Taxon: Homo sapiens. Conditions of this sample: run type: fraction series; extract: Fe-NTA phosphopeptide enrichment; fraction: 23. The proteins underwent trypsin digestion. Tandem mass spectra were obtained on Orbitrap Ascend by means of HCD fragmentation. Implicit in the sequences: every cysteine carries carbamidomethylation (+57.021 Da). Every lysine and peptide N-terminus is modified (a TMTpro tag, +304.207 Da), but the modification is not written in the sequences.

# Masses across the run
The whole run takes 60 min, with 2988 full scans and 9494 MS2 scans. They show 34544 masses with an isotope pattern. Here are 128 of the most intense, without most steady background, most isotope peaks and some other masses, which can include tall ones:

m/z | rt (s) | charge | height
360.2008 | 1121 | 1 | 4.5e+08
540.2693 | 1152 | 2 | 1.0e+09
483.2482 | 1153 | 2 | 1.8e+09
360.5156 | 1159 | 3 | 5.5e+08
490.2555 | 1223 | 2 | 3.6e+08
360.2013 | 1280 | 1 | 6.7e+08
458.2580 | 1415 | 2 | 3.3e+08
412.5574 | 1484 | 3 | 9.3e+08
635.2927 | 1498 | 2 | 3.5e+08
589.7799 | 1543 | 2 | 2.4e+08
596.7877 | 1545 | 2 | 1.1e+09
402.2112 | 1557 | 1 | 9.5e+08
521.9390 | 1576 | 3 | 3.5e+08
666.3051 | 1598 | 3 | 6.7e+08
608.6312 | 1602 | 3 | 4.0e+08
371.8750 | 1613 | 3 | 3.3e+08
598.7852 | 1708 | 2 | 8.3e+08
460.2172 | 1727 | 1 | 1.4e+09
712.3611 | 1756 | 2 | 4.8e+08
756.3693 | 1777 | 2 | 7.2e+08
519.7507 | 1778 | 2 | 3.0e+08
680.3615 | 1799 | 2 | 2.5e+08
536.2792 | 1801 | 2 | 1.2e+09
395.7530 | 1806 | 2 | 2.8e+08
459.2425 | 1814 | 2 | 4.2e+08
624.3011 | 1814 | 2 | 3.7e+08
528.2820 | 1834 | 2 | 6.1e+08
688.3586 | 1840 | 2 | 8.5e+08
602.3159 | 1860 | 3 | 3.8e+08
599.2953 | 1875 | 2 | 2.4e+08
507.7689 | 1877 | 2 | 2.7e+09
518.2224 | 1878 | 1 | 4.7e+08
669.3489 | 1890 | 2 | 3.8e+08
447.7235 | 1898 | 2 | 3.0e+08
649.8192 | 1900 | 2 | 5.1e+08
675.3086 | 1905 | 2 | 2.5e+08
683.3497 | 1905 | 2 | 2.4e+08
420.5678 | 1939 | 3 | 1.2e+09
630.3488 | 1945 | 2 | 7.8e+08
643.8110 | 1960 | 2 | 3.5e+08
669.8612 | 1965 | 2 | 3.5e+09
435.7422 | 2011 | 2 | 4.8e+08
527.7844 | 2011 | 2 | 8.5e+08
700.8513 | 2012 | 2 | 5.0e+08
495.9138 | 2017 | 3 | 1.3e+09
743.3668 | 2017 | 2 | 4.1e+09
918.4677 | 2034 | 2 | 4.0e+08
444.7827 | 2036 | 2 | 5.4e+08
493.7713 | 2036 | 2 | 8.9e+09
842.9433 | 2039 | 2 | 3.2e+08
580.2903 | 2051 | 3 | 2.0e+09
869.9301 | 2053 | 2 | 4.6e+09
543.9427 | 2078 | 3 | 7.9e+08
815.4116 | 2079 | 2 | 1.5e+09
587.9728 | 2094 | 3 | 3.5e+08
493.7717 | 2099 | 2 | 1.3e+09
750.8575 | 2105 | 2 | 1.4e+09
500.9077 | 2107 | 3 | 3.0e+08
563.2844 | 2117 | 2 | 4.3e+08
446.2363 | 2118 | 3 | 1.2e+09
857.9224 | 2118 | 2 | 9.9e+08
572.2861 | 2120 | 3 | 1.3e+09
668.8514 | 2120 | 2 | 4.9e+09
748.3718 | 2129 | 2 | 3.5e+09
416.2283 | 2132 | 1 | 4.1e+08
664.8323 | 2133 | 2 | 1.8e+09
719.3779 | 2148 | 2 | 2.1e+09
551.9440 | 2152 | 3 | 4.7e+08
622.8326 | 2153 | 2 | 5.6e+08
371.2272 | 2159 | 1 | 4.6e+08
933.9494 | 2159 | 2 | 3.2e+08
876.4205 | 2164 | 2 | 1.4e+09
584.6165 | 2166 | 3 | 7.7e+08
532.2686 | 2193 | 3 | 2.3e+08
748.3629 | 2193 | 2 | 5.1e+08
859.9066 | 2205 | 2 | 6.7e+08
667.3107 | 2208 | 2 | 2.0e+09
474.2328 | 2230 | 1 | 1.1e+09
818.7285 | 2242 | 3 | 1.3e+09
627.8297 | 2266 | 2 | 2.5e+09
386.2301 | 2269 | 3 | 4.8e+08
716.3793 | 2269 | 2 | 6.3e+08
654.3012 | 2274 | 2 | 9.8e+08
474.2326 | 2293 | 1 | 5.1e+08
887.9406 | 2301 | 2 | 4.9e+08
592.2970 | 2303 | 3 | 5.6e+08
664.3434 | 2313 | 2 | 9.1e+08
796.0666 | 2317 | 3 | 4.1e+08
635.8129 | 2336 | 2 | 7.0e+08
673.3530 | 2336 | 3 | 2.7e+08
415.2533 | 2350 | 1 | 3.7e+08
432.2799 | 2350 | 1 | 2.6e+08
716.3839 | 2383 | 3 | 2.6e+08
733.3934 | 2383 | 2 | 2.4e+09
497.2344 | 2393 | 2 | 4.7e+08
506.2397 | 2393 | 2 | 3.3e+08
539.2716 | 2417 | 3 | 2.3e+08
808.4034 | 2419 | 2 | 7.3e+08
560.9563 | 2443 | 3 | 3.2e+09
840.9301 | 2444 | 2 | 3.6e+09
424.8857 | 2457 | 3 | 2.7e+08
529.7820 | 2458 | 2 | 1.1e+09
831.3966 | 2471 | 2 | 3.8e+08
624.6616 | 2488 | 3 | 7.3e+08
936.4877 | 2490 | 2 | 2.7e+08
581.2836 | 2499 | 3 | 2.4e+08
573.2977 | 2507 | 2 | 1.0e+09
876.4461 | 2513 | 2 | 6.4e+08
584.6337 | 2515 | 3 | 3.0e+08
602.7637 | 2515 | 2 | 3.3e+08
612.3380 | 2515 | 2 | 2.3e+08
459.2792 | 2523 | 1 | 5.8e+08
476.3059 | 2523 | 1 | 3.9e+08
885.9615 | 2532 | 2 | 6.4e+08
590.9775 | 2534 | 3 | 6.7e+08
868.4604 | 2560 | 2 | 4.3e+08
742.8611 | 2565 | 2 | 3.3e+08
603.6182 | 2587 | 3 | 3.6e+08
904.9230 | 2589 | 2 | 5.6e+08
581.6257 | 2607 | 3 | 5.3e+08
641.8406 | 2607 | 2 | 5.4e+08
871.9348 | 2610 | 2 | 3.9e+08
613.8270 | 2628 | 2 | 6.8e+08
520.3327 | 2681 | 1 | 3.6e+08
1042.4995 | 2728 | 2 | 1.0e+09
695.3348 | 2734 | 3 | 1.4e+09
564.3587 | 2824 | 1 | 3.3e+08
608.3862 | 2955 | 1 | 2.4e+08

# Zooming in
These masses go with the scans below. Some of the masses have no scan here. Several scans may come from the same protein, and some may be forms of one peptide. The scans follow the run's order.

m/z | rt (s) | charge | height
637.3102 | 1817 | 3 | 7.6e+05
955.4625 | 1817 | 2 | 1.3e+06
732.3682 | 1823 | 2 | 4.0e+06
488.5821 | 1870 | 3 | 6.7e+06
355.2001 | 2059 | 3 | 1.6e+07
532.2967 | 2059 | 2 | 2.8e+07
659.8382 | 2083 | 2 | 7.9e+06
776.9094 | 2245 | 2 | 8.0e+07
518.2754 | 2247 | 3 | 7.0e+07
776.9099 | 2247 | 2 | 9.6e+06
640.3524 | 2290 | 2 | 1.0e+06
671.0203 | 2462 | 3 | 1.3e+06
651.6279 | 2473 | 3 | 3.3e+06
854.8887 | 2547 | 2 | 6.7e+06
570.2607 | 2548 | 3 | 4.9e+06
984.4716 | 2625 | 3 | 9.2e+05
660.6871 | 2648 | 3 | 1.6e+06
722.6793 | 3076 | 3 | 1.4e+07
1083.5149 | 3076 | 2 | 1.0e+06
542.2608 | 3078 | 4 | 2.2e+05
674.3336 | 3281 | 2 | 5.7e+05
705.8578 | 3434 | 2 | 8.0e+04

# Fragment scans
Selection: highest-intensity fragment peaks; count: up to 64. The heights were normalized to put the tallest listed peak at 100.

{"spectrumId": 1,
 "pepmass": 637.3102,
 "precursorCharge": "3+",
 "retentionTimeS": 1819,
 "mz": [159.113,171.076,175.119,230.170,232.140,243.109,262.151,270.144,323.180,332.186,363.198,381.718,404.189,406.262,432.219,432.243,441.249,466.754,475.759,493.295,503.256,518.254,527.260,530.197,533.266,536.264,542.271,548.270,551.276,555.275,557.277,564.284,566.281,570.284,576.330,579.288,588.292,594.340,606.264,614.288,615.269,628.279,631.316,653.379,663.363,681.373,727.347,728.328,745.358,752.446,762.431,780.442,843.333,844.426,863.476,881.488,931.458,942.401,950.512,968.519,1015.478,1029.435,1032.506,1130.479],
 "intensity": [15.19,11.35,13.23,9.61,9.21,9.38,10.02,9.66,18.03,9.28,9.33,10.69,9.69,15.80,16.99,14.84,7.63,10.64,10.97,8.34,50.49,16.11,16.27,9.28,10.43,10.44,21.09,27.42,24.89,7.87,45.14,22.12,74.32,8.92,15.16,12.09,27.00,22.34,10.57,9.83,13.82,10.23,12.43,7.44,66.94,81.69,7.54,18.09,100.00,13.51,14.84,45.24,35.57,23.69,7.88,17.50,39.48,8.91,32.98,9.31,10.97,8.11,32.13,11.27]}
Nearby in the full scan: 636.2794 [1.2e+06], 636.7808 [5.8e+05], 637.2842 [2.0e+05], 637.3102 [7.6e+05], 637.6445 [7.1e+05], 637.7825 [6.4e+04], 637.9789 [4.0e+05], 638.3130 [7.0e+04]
Identified fragments: 175.119 y1 +R, 262.151 y2 +S, 363.198 y3 +T, 530.197 y4 +S[Phospho], 843.333 y7 +NQA, 942.401 y8 +V, 1029.435 y9 +S, 1130.479 y10 +T, 406.262 b1 +T, 493.295 b2 +S, 594.340 b3 +T, 681.373 b4 +S, 780.442 b5 +V, 881.488 b6 +T, 968.519 b7 +S, 432.219 y4-H3PO4, 503.256 y5-H3PO4, 745.358 y7-H3PO4, 844.426 y8-H3PO4, 931.458 y9-H3PO4, 1032.506 y10-H3PO4, 576.330 b3-H2O, 663.363 b4-H2O, 762.431 b5-H2O, 863.476 b6-H2O, 950.512 b7-H2O, 653.379 a4, 752.446 a5, 243.109 int NQ
Peptide call: TSTSVTSVNQAS[Phospho]TSR
Estimated confidence: 95%
From: Gamma-aminobutyric acid type B receptor subunit 2 (GABBR2, O75899)

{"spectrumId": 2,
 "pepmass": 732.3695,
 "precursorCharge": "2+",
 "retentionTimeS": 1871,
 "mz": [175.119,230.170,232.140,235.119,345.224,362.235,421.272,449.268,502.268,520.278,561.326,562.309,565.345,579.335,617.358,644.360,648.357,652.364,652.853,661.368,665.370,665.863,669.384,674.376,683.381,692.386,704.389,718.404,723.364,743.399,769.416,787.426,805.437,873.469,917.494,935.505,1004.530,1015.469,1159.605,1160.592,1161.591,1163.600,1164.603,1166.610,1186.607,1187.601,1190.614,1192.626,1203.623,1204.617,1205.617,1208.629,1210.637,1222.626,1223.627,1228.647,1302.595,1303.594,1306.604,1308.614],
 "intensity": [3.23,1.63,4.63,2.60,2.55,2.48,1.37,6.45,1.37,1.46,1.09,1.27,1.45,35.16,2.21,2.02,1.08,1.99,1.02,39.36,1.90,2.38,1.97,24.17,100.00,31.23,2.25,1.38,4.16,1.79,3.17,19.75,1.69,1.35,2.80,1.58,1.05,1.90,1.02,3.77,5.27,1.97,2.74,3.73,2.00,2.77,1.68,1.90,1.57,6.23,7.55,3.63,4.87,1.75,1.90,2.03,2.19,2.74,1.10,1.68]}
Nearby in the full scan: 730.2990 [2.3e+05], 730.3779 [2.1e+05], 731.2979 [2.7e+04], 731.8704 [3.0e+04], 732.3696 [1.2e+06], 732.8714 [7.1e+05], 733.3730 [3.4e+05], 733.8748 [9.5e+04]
Identified fragments: 175.119 y1 +R, 232.140 y2 +G, 345.224 y3 +L, 579.335 y5 +PH, 1015.469 y9, 362.235 b1 +G, 449.268 b2 +S, 617.358 b4 +PA, 718.404 b5 +T, 562.309 y5-NH3, 648.357 y6-H3PO4, 917.494 y9-H3PO4, 1004.530 y10-H3PO4, 787.426 b6-H3PO4, 421.272 a2, 683.381 p-H3PO4(2+), 723.364 p-H2O(2+), 235.119 int PH
Peptide call: GSPATS[Phospho]PHLGR
Estimated confidence: 99%
From: Ras and Rab interactor 1 (RIN1, Q13671)

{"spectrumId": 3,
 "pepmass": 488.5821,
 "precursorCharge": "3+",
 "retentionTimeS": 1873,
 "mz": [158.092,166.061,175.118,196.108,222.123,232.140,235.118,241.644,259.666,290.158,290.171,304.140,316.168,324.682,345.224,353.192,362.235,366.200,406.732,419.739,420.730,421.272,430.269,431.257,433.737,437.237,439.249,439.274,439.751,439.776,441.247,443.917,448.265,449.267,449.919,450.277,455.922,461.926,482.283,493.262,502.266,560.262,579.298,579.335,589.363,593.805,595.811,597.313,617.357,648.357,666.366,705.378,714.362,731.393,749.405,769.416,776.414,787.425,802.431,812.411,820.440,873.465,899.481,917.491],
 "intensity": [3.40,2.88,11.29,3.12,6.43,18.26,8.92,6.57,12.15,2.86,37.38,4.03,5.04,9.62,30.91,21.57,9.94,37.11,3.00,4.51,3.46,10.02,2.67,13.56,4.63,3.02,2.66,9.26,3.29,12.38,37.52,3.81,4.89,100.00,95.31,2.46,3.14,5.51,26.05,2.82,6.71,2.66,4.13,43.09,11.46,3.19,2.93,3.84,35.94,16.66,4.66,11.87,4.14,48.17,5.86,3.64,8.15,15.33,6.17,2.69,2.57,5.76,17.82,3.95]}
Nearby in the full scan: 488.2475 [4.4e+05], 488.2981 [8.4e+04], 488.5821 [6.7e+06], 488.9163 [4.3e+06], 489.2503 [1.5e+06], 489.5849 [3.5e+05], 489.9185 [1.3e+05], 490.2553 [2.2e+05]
Same neutral mass as scan 2, in a different charge state and at about the same time. Shared peaks include that scan's b1, b2, b4, y1, y2, y3 and y5.
Identified fragments: 175.118 y1 +R, 232.140 y2 +G, 345.224 y3 +L, 482.283 y4 +H, 241.644 y4(2+), 579.335 y5 +P, 290.171 y5(2+), 362.235 b1 +G, 449.267 b2 +S, 617.357 b4 +PA, 560.262 b8(2+), 158.092 y1-NH3, 648.357 y6-H3PO4, 324.682 y6-H3PO4(2+), 749.405 y7-H3PO4, 820.440 y8-H3PO4, 917.491 y9-H3PO4, 431.257 b2-H2O, 787.425 b6-H3PO4, 421.272 a2, 589.363 a4, 455.922 p-H3PO4(3+), 235.118 int PH
Peptide call: GSPATS[Phospho]PHLGR
Estimated confidence: 90%
Alternatives: GSPAT[Phospho]SPHLGR (prob. 5%)
From: Ras and Rab interactor 1 (RIN1, Q13671)

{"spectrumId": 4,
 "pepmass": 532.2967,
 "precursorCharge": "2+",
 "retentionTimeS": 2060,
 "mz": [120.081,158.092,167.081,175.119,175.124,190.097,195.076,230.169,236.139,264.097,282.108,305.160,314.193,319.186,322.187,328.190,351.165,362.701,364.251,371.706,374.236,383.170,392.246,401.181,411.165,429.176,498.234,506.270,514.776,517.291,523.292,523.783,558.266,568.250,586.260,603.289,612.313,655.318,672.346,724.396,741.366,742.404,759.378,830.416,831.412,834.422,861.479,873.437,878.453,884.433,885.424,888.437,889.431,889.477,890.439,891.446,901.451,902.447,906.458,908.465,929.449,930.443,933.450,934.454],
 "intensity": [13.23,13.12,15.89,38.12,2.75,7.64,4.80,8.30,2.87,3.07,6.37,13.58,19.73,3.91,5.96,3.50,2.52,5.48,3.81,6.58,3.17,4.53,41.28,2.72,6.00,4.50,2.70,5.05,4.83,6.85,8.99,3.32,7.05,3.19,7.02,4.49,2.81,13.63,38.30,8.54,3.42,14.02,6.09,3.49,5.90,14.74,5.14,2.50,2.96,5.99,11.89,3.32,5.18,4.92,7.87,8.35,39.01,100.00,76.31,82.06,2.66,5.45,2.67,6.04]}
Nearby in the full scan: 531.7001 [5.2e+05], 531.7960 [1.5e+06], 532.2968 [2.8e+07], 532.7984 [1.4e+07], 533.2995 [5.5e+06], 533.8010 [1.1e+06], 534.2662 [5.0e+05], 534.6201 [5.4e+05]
Identified fragments: 175.119 y1 +R, 322.187 y2 +F, 506.270 y4 +PS, 672.346 y6 +PS[Dehydrated], 392.246 b1 +S, 742.404 b5, 889.477 b6 +F, 158.092 y1-NH3, 305.160 y2-NH3, 558.266 y5-NH3, 655.318 y6-NH3, 724.396 b5-H2O, 364.251 a1, 861.479 a6, 523.292 p-H2O(2+), 523.783 p-NH3(2+), 351.165 int PS[Dehydrated]PS, 401.181 int S[Dehydrated]PSF, 498.234 int PS[Dehydrated]PSF, 120.081 F immonium
Peptide call: SPS[Dehydrated]PSFR
Estimated confidence: 90%
From: Choline-phosphate cytidylyltransferase A (PCYT1A, P49585)

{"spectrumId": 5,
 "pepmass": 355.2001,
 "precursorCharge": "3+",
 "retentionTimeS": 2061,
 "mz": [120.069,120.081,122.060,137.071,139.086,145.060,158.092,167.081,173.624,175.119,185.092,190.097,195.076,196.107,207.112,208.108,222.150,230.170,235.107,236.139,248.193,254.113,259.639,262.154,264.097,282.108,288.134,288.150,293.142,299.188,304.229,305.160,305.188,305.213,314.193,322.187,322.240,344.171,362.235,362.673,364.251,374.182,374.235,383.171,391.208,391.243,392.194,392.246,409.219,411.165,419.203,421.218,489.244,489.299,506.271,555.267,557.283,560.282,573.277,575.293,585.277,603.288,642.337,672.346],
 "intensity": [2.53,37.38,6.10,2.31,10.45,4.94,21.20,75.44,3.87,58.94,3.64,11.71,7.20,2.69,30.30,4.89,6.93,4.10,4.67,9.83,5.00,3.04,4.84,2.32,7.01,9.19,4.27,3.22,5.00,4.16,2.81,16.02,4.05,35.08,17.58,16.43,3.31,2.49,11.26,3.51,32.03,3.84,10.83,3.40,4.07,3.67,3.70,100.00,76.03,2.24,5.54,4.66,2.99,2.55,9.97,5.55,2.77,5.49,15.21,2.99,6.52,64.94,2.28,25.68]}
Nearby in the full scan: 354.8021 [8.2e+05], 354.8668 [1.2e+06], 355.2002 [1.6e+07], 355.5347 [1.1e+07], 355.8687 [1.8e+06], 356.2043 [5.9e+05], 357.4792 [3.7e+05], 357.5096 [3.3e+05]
The same neutral mass as scan 4, at another charge and at about the same time. Recurring here: that scan's b1, y1, y2, y4 and y6.
Identified fragments: 175.119 y1 +R, 322.187 y2 +F, 409.219 y3 +S, 506.271 y4 +P, 575.293 y5 +S[Dehydrated], 288.150 y5(2+), 672.346 y6 +P, 392.246 b1 +S, 489.299 b2 +P, 158.092 y1-NH3, 305.160 y2-NH3, 391.208 y3-H2O, 392.194 y3-NH3, 196.107 y3-H2O(2+), 489.244 y4-NH3, 557.283 y5-H2O, 364.251 a1, 139.086 int PS[Dehydrated]-CO, 167.081 int PS[Dehydrated], 185.092 int PS, 207.112 int SF-CO, 235.107 int SF, 254.113 int S[Dehydrated]PS, 120.081 F immonium, 305.213 intact tag
Peptide call: SPS[Dehydrated]PSFR
Estimated confidence: 90%
From: Choline-phosphate cytidylyltransferase A (PCYT1A, P49585)

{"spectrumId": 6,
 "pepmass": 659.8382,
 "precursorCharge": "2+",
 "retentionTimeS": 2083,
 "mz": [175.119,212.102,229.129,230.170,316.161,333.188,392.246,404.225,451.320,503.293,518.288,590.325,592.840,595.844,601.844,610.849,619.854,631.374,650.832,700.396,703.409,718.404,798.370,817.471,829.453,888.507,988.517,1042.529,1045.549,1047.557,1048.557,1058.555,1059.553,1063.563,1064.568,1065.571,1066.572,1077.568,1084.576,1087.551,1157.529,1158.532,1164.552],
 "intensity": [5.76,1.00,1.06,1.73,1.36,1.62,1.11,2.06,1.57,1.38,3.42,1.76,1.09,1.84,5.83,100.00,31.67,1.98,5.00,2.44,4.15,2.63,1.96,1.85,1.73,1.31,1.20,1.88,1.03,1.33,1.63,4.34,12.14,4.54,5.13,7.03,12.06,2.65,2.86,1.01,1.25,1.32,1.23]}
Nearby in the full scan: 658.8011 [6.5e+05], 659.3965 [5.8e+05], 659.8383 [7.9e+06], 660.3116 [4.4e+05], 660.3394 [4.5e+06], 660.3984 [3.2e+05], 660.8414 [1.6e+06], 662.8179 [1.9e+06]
Identified fragments: 175.119 y1 +R, 333.188 y3 +SA, 404.225 y4 +A, 503.293 y5 +V, 590.325 y6 +S, 703.409 y7 +L, 392.246 b1 +S, 229.129 y2-NH3, 316.161 y3-NH3, 829.453 y9-H3PO4, 518.288 b3-H3PO4, 631.374 b4-H3PO4, 718.404 b5-H3PO4, 798.370 b5-H2O, 817.471 b6-H3PO4, 888.507 b7-H3PO4, 610.849 p-H3PO4(2+), 650.832 p-H2O(2+)
Peptide call: SGS[Phospho]LSVASAR
Estimated confidence: 98%
From: Isoform 2 of Trafficking kinesin-binding protein 1 (TRAK1, Q9UPV9-2)

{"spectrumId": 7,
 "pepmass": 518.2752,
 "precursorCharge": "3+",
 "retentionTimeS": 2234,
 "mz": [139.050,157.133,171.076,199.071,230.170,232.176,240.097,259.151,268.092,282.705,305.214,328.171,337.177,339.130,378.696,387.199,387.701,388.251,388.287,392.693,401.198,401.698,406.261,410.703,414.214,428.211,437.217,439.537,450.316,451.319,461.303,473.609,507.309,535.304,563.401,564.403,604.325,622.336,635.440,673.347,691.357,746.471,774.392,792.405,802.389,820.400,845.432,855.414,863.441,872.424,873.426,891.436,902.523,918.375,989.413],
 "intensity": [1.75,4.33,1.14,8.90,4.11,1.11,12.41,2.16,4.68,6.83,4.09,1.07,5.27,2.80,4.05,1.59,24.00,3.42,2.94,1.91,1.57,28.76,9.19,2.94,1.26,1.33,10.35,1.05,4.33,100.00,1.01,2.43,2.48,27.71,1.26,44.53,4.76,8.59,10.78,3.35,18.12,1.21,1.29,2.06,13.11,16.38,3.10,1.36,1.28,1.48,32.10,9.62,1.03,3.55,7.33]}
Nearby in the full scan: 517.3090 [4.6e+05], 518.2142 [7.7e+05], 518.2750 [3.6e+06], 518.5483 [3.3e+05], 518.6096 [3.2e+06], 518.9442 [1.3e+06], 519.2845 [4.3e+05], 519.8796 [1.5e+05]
Identified fragments: 451.319 y1 +K, 564.403 y2 +L, 282.705 y2(2+), 635.440 y3 +A, 406.261 b1 +T, 535.304 b2 +E, 622.336 b3 +S, 918.375 b5 +S[Phospho]E, 989.413 b6 +A, 746.471 y4-H2O, 604.325 b3-H2O, 691.357 b4-H3PO4, 820.400 b5-H3PO4, 891.436 b6-H3PO4, 507.309 a2, 305.214 intact tag
Peptide call: TESS[Phospho]EALK
Estimated confidence: 90%
Alternatives: TES[Phospho]SEALK (prob. 5%)
From: Microtubule-associated protein 1A (MAP1A, P78559)

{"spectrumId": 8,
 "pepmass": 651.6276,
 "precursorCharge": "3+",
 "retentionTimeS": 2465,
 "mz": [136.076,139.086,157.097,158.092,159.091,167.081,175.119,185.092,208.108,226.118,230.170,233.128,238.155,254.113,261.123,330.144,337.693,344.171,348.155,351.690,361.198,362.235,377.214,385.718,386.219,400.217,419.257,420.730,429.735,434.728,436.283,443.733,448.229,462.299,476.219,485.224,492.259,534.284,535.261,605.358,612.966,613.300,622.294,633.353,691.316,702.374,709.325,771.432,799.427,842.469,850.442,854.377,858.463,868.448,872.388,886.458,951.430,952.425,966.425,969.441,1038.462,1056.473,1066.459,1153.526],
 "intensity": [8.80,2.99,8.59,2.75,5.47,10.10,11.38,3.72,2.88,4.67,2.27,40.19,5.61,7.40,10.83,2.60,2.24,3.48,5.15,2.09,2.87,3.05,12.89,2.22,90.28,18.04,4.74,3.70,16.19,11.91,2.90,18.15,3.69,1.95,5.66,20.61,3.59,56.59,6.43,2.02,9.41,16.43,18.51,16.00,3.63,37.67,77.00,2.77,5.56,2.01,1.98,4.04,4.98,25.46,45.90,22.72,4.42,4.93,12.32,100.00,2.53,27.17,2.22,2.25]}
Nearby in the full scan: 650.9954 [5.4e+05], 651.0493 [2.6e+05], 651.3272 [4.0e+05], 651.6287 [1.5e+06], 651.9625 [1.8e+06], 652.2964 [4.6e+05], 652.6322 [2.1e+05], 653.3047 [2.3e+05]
Identified fragments: 175.119 y1 +R, 361.198 y2 +W, 448.229 y3 +S, 535.261 y4 +S, 622.294 y5 +S, 709.325 y6 +S, 872.388 y7 +Y, 969.441 y8 +P, 485.224 y8(2+), 1056.473 y9 +S, 1153.526 y10 +P, 362.235 b1 +G, 419.257 b2 +G, 534.284 b3 +D, 633.353 b4 +V, 158.092 y1-NH3, 344.171 y2-NH3, 691.316 y6-H2O, 854.377 y7-H2O, 951.430 y8-H2O, 476.219 y8-H2O(2+), 1038.462 y9-H2O, 702.374 b5-H3PO4, 799.427 b6-H3PO4, 886.458 b7-H3PO4, 966.425 b7-H2O, 605.358 a4, 157.097 int PS-CO, 167.081 int PS-H2O, 185.092 int PS, 233.128 int PY-CO, 261.123 int PY, 330.144 int SPY-H2O, 348.155 int SPY, 136.076 Y immonium, 159.091 W immonium, 952.425 y8-H2O isotope
Peptide call: GGDVS[Phospho]PSPYSSSSWR
Estimated confidence: 99%
From: Cyclin-dependent kinase 13 (CDK13, Q14004)

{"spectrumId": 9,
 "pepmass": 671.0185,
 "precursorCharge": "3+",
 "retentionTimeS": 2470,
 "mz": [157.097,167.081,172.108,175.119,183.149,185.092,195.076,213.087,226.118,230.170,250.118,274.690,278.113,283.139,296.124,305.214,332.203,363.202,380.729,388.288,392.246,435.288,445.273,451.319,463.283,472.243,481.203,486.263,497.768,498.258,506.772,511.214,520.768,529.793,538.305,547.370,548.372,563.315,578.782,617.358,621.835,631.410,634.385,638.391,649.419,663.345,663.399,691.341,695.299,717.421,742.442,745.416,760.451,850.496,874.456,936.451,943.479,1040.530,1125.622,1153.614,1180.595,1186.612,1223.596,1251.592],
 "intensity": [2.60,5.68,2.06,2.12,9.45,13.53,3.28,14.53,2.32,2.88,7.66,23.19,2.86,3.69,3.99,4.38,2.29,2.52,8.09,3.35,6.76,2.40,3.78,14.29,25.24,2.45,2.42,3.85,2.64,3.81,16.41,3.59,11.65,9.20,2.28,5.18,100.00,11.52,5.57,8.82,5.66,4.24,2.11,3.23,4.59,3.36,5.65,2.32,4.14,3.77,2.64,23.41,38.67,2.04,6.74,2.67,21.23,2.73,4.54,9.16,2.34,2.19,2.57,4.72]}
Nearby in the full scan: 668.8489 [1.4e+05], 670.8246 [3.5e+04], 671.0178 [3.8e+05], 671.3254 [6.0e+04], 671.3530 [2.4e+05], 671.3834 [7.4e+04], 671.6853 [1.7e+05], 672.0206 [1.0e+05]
Identified fragments: 451.319 y1 +K, 548.372 y2 +P, 274.690 y2(2+), 663.399 y3 +D, 332.203 y3(2+), 760.451 y4 +P, 380.729 y4(2+), 392.246 b1 +S, 463.283 b2 +A, 617.358 b4 +PG, 745.416 b5 +Q, 874.456 b6 +E, 1251.592 b9 +S[Phospho]PI, 742.442 y4-H2O, 445.273 b2-H2O, 943.479 b7-H3PO4, 1040.530 b8-H3PO4, 1153.614 b9-H3PO4, 435.288 a2, 717.421 a5, 1223.596 a9, 185.092 int PD-CO, 213.087 int PD, 226.118 int APG, 283.139 int PGQ, 305.214 intact tag
Peptide call: SAPGQES[Phospho]PIPDPK
Estimated confidence: 99%
From: Microtubule-associated protein 1A (MAP1A, P78559)

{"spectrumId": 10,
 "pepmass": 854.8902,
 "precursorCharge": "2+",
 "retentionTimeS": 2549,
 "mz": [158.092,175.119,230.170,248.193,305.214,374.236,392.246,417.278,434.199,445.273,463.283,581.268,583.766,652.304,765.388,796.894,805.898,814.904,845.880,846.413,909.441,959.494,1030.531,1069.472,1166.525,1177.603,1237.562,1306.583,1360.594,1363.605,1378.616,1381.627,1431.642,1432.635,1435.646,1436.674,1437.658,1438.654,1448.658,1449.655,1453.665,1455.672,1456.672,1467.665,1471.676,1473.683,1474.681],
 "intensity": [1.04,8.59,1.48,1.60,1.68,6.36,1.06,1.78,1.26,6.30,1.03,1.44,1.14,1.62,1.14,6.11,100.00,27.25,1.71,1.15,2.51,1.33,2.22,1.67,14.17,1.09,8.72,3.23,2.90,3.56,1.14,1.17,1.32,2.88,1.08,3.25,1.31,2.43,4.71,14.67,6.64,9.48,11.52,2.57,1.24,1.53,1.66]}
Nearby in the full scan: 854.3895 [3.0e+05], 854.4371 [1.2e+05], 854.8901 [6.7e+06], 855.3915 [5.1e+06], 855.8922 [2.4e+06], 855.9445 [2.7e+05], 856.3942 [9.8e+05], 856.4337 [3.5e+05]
Identified fragments: 175.119 y1 +R, 434.199 y4 +SGD, 581.268 y5 +F, 652.304 y6 +A, 765.388 y7 +L, 909.441 y9 +GS, 1069.472 y10 +C, 1166.525 y11 +P, 583.766 y11(2+), 1237.562 y12 +A, 158.092 y1-NH3, 445.273 b2-H3PO4, 846.413 b6-H3PO4, 959.494 b7-H3PO4, 1030.531 b8-H3PO4, 1177.603 b9-H3PO4, 1436.674 b12-H3PO4, 805.898 p-H3PO4(2+), 845.880 p-H2O(2+), 305.214 intact tag
Peptide call: S[Phospho]APCGSLAFSGDR
Estimated confidence: 99%
From: Microtubule-associated protein 1A (MAP1A, P78559)

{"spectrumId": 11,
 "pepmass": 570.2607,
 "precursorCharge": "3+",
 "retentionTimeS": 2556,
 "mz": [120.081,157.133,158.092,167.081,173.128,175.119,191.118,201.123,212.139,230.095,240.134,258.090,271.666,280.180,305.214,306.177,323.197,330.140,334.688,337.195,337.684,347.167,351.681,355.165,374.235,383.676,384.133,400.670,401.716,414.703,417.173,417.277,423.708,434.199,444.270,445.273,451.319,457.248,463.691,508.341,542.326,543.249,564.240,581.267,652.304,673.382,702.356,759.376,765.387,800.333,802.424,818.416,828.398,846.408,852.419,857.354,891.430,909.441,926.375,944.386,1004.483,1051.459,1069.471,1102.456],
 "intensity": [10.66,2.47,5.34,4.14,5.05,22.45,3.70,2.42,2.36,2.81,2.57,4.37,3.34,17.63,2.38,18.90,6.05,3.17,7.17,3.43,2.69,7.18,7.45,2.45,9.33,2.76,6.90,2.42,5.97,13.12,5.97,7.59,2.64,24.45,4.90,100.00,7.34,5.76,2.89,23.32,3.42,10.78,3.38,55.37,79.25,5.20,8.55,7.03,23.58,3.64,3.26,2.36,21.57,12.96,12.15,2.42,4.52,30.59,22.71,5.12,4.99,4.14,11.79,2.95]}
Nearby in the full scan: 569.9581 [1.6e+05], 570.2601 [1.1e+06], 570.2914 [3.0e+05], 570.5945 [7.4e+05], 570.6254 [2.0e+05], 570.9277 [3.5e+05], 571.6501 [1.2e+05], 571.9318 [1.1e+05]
The same neutral mass as scan 10, at another charge and at about the same time. Recurring here: scan 10's y1, y4, y5, y6, y7, y9 and y10.
Identified fragments: 175.119 y1 +R, 347.167 y3 +GD, 434.199 y4 +S, 581.267 y5 +F, 652.304 y6 +A, 765.387 y7 +L, 852.419 y8 +S, 909.441 y9 +G, 1069.471 y10 +C, 543.249 b2 +S[Phospho]A, 800.333 b4 +PC, 857.354 b5 +G, 944.386 b6 +S, 158.092 y1-NH3, 330.140 y3-NH3, 417.173 y4-NH3, 564.240 y5-NH3, 891.430 y9-H2O, 1051.459 y10-H2O, 445.273 b2-H3PO4, 542.326 b3-H3PO4, 702.356 b4-H3PO4, 759.376 b5-H3PO4, 846.408 b6-H3PO4, 926.375 b6-H2O, 173.128 int SL-CO, 201.123 int SL, 230.095 int PC-CO, 258.090 int PC, 120.081 F immonium, 305.214 intact tag
Peptide call: S[Phospho]APCGSLAFSGDR
Estimated confidence: 99%
From: Microtubule-associated protein 1A (MAP1A, P78559)

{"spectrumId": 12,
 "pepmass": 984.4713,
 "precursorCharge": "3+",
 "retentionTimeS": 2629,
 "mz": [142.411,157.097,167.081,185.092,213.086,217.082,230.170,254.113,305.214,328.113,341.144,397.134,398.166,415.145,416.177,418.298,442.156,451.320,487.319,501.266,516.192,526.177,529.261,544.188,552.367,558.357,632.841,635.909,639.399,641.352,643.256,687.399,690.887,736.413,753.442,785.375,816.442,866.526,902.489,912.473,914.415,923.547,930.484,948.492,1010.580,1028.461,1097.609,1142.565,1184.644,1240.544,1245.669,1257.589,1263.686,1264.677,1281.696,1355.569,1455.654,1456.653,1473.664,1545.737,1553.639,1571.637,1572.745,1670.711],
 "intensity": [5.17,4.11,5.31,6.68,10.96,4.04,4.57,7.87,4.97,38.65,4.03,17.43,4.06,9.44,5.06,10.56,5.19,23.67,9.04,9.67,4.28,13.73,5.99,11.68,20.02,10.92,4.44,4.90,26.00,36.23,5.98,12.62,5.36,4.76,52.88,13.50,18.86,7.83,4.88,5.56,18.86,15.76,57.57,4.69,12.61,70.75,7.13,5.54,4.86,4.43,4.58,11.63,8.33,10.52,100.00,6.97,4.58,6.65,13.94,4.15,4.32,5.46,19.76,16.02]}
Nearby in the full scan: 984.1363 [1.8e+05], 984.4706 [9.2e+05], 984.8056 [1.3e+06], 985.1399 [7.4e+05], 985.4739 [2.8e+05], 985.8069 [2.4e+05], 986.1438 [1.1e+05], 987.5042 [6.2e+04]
Identified fragments: 451.320 y1 +K, 552.367 y2 +T, 639.399 y3 +S, 753.442 y4 +N, 866.526 y5 +I, 923.547 y6 +G, 1010.580 y7 +S, 1097.609 y8 +S, 1184.644 y9 +S, 1281.696 y10 +P, 641.352 y10(2+), 690.887 y11(2+) +V, 418.298 b1 +L, 785.375 b4 +S[Phospho]AE, 914.415 b5 +E, 1028.461 b6 +N, 1240.544 b8 +PD, 1355.569 b9 +D, 1571.637 b11 +SE, 1670.711 b12 +V, 736.413 y4-NH3, 1263.686 y10-H2O, 1264.677 y10-NH3, 632.841 y10-NH3(2+), 487.319 b2-H3PO4, 558.357 b3-H3PO4, 687.399 b4-H3PO4, 816.442 b5-H3PO4, 930.484 b6-H3PO4, 1142.565 b8-H3PO4, 1257.589 b9-H3PO4, 1473.664 b11-H3PO4, 1553.639 b11-H2O, 1572.745 b12-H3PO4, 157.097 int PS-CO, 167.081 int PS-H2O, 185.092 int PS, 213.086 int PD, 217.082 int SE, 328.113 int PDD, 341.144 int ENP, 415.145 int PDDS, 416.177 int PSSSG, 442.156 int NPDD, 529.261 int PSSSGI, 544.188 int PDDSE, 643.256 int PDDSEV, 305.214 intact tag
Peptide call: LS[Phospho]AEENPDDSEVPSSSGINSTK
Estimated confidence: 99%
From: General transcription factor 3C polypeptide 3 (GTF3C3, Q9Y5Q9)

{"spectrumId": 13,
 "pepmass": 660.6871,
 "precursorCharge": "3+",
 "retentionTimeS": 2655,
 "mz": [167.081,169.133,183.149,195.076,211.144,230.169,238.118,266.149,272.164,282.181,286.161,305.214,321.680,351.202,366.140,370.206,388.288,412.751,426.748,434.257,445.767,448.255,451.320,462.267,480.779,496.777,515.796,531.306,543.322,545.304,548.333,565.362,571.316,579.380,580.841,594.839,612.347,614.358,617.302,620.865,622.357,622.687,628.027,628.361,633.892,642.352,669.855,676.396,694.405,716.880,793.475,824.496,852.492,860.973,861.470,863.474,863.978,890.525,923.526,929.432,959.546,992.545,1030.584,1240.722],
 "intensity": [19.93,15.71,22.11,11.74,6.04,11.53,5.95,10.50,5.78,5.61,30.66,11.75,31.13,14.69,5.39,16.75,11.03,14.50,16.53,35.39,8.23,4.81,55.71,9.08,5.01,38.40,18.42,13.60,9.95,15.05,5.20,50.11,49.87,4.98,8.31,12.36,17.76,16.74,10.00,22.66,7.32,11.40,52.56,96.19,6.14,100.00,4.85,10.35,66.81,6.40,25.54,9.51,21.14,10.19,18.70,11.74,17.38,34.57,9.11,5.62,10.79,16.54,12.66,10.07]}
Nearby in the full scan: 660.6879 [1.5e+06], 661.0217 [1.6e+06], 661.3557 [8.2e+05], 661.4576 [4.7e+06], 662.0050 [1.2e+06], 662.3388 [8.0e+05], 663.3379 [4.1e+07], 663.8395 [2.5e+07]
Identified fragments: 451.320 y1 +K, 565.362 y2 +N, 694.405 y3 +E, 793.475 y4 +V, 890.525 y5 +P, 445.767 y5(2+), 669.855 y9(2+), 434.257 b1 +E, 571.316 b2 +H, 286.161 b2(2+), 642.352 b3 +A, 321.680 b3(2+), 370.206 b4(2+) +P, 852.492 b5 +L, 426.748 b5(2+), 923.526 b6 +A, 462.267 b6(2+), 548.333 y2-NH3, 676.396 y3-H2O, 959.546 y6-H3PO4, 1030.584 y7-H3PO4, 515.796 y7-H3PO4(2+), 1240.722 y9-H3PO4, 620.865 y9-H3PO4(2+), 992.545 b7-H3PO4, 496.777 b7-H3PO4(2+), 545.304 b8-H3PO4(2+), 594.839 b9-H3PO4(2+), 543.322 a2, 614.358 a3, 824.496 a5, 628.027 p-H3PO4(3+), 183.149 int PL-CO, 211.144 int PL, 282.181 int APL, 305.214 intact tag, 628.361 p-H3PO4(3+) isotope
Peptide call: EHAPLAS[Phospho]PVENK
Estimated confidence: 99%
From: Zinc finger and BTB domain-containing protein 21 (ZBTB21, Q9ULJ3)

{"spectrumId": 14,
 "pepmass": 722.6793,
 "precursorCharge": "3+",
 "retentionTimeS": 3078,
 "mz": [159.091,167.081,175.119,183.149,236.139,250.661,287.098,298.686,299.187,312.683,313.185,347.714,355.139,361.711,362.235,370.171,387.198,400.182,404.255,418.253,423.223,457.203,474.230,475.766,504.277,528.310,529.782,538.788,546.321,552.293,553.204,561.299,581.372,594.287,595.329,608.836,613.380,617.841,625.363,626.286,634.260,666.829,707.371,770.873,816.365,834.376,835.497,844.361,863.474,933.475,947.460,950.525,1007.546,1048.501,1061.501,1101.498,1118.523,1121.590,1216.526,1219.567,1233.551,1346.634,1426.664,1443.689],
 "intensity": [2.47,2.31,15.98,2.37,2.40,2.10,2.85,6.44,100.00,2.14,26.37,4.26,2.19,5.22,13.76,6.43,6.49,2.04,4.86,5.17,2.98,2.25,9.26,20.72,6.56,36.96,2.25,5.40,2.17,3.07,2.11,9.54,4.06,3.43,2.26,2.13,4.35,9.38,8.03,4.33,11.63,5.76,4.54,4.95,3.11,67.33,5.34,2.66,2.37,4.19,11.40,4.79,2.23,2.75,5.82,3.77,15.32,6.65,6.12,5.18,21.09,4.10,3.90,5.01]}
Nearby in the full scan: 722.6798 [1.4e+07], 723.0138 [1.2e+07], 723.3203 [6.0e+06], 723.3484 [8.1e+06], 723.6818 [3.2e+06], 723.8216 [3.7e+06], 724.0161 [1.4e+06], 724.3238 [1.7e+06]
Identified fragments: 175.119 y1 +R, 387.198 y3 +PD, 474.230 y4 +S, 634.260 y5 +C, 834.376 y7 +LS, 947.460 y8 +I, 1061.501 y9 +N, 1118.523 y10 +G, 1233.551 y11 +N[Deamidated], 1346.634 y12 +L, 1443.689 y13 +P, 770.873 y14(2+) +P, 362.235 b1 +G, 626.286 b3 +PS[Phospho], 933.475 b6 +PPL, 1048.501 b7 +N[Deamidated], 1219.567 b9 +GN, 370.171 y3-NH3, 457.203 y4-NH3, 816.365 y7-H2O, 1101.498 y10-NH3, 1216.526 y11-NH3, 1426.664 y13-NH3, 528.310 b3-H3PO4, 625.363 b4-H3PO4, 835.497 b6-H3PO4, 950.525 b7-H3PO4, 1007.546 b8-H3PO4, 1121.590 b9-H3PO4, 287.098 int N[Deamidated]GN, 400.182 int LN[Deamidated]GN, 423.223 int PPLN[Deamidated], 594.287 int PPLN[Deamidated]GN
Peptide call: GPS[Phospho]PPLN[Deamidated]GNILSCSPDR
Estimated confidence: 90%
From: Microtubule-associated protein 1A (MAP1A, P78559)

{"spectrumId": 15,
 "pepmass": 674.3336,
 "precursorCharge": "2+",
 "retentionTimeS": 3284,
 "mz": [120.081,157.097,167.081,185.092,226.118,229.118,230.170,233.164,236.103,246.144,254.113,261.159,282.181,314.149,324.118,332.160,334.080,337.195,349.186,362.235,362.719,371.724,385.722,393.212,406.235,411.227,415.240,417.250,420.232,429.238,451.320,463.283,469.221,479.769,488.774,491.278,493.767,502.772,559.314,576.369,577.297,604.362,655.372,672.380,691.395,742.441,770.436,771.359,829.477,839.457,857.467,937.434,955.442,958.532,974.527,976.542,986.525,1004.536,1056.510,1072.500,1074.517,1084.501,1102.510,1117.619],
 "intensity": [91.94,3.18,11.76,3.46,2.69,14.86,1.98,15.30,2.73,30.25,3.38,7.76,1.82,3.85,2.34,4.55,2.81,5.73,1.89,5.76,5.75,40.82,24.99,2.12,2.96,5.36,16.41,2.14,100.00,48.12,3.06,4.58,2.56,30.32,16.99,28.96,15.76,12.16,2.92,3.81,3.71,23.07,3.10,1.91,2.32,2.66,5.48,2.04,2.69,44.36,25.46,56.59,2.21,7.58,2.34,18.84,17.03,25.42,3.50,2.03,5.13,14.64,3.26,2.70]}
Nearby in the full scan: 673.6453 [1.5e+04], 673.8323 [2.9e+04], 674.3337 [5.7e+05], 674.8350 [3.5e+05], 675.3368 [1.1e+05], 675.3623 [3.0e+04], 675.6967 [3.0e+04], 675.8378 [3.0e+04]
Identified fragments: 246.144 y2 +LN, 393.212 y3 +F, 577.297 y5 +PS, 362.235 b1 +G, 491.278 b2 +E, 604.362 b3 +L, 771.359 b4 +S[Phospho], 955.442 b6 +PS, 1102.510 b7 +F, 229.118 y2-NH3, 770.436 b5-H3PO4, 857.467 b6-H3PO4, 937.434 b6-H2O, 1004.536 b7-H3PO4, 1084.501 b7-H2O, 1117.619 b8-H3PO4, 463.283 a2, 576.369 a3, 1074.517 a7, 157.097 int PS-CO, 167.081 int PS-H2O, 185.092 int PS, 233.164 int FL-CO, 261.159 int FL, 314.149 int PSF-H2O, 332.160 int PSF, 120.081 F immonium
Peptide call: GELS[Phospho]PSFLN
Estimated confidence: 90%
From: Microtubule-associated protein 1A (MAP1A, P78559)

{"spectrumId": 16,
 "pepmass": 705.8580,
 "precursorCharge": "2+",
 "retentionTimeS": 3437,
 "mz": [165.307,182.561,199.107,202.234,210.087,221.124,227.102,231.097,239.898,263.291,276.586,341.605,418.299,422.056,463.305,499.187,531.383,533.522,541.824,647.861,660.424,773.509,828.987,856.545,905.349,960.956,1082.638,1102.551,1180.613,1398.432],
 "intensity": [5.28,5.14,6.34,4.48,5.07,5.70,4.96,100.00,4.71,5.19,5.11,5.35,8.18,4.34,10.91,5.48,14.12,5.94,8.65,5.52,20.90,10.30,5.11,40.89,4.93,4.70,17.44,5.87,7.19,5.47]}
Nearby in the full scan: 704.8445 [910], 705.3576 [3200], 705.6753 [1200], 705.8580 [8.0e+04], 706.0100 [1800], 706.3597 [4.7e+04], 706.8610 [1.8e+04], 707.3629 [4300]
Identified fragments: 231.097 y2 +PD, 418.299 b1 +I, 531.383 b2 +L, 660.424 b3 +E, 773.509 b4 +L, 1180.613 b7 +T[Phospho]PE, 856.545 b5-H3PO4, 1082.638 b7-H3PO4, 199.107 int PE-CO, 227.102 int PE
Peptide call: ILELT[Phospho]PEPD
Estimated confidence: 99%
From: Cyclin-dependent kinase 13 (CDK13, Q14004)

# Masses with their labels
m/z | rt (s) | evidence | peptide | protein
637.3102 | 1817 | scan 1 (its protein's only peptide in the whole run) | TSTSVTSVNQAS[Phospho]TSR | GABBR2 (rests on one peptide)
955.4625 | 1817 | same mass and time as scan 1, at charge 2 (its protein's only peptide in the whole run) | TSTSVTSVNQAS[Phospho]TSR | GABBR2 (rests on one peptide)
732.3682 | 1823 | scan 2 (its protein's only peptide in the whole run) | GSPATS[Phospho]PHLGR | RIN1 (rests on one peptide)
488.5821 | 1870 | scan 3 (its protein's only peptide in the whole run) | GSPATS[Phospho]PHLGR (site uncertain) | RIN1 (rests on one peptide)
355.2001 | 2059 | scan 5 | SPS[Dehydrated]PSFR | PCYT1A
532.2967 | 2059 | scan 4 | SPS[Dehydrated]PSFR | PCYT1A
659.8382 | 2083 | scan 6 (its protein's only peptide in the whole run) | SGS[Phospho]LSVASAR | TRAK1 (rests on one peptide)
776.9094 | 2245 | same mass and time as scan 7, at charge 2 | TESS[Phospho]EALK (site uncertain) | MAP1A
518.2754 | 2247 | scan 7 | TESS[Phospho]EALK (site uncertain) | MAP1A
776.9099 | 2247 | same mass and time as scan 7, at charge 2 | TESS[Phospho]EALK (site uncertain) | MAP1A
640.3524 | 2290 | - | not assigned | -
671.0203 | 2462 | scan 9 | SAPGQES[Phospho]PIPDPK | MAP1A
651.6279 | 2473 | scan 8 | GGDVS[Phospho]PSPYSSSSWR | CDK13
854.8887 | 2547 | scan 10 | S[Phospho]APCGSLAFSGDR | MAP1A
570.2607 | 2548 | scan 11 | S[Phospho]APCGSLAFSGDR | MAP1A
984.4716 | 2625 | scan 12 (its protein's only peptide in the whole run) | LS[Phospho]AEENPDDSEVPSSSGINSTK | GTF3C3 (rests on one peptide)
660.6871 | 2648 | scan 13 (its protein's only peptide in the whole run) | EHAPLAS[Phospho]PVENK | ZBTB21 (rests on one peptide)
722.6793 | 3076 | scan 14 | GPS[Phospho]PPLN[Deamidated]GNILSCSPDR | MAP1A
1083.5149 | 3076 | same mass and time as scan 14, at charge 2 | GPS[Phospho]PPLN[Deamidated]GNILSCSPDR | MAP1A
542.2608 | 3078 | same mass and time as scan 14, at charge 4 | GPS[Phospho]PPLN[Deamidated]GNILSCSPDR | MAP1A
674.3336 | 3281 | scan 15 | GELS[Phospho]PSFLN | MAP1A
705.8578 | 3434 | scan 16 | ILELT[Phospho]PEPD | CDK13

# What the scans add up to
- Scans 7, 9, 10, 11, 14 and 15: 5 peptides of Microtubule-associated protein 1A (MAP1A, P78559). These scans cover residues 382-389, 1812-1824, 2072-2088, 2188-2200 and 2446-2454 of its 2803 residues.
- Scans 8 and 16: 2 peptides of Cyclin-dependent kinase 13 (CDK13, Q14004). These scans cover residues 379-393 and 1242-1250 of its 1512 residues.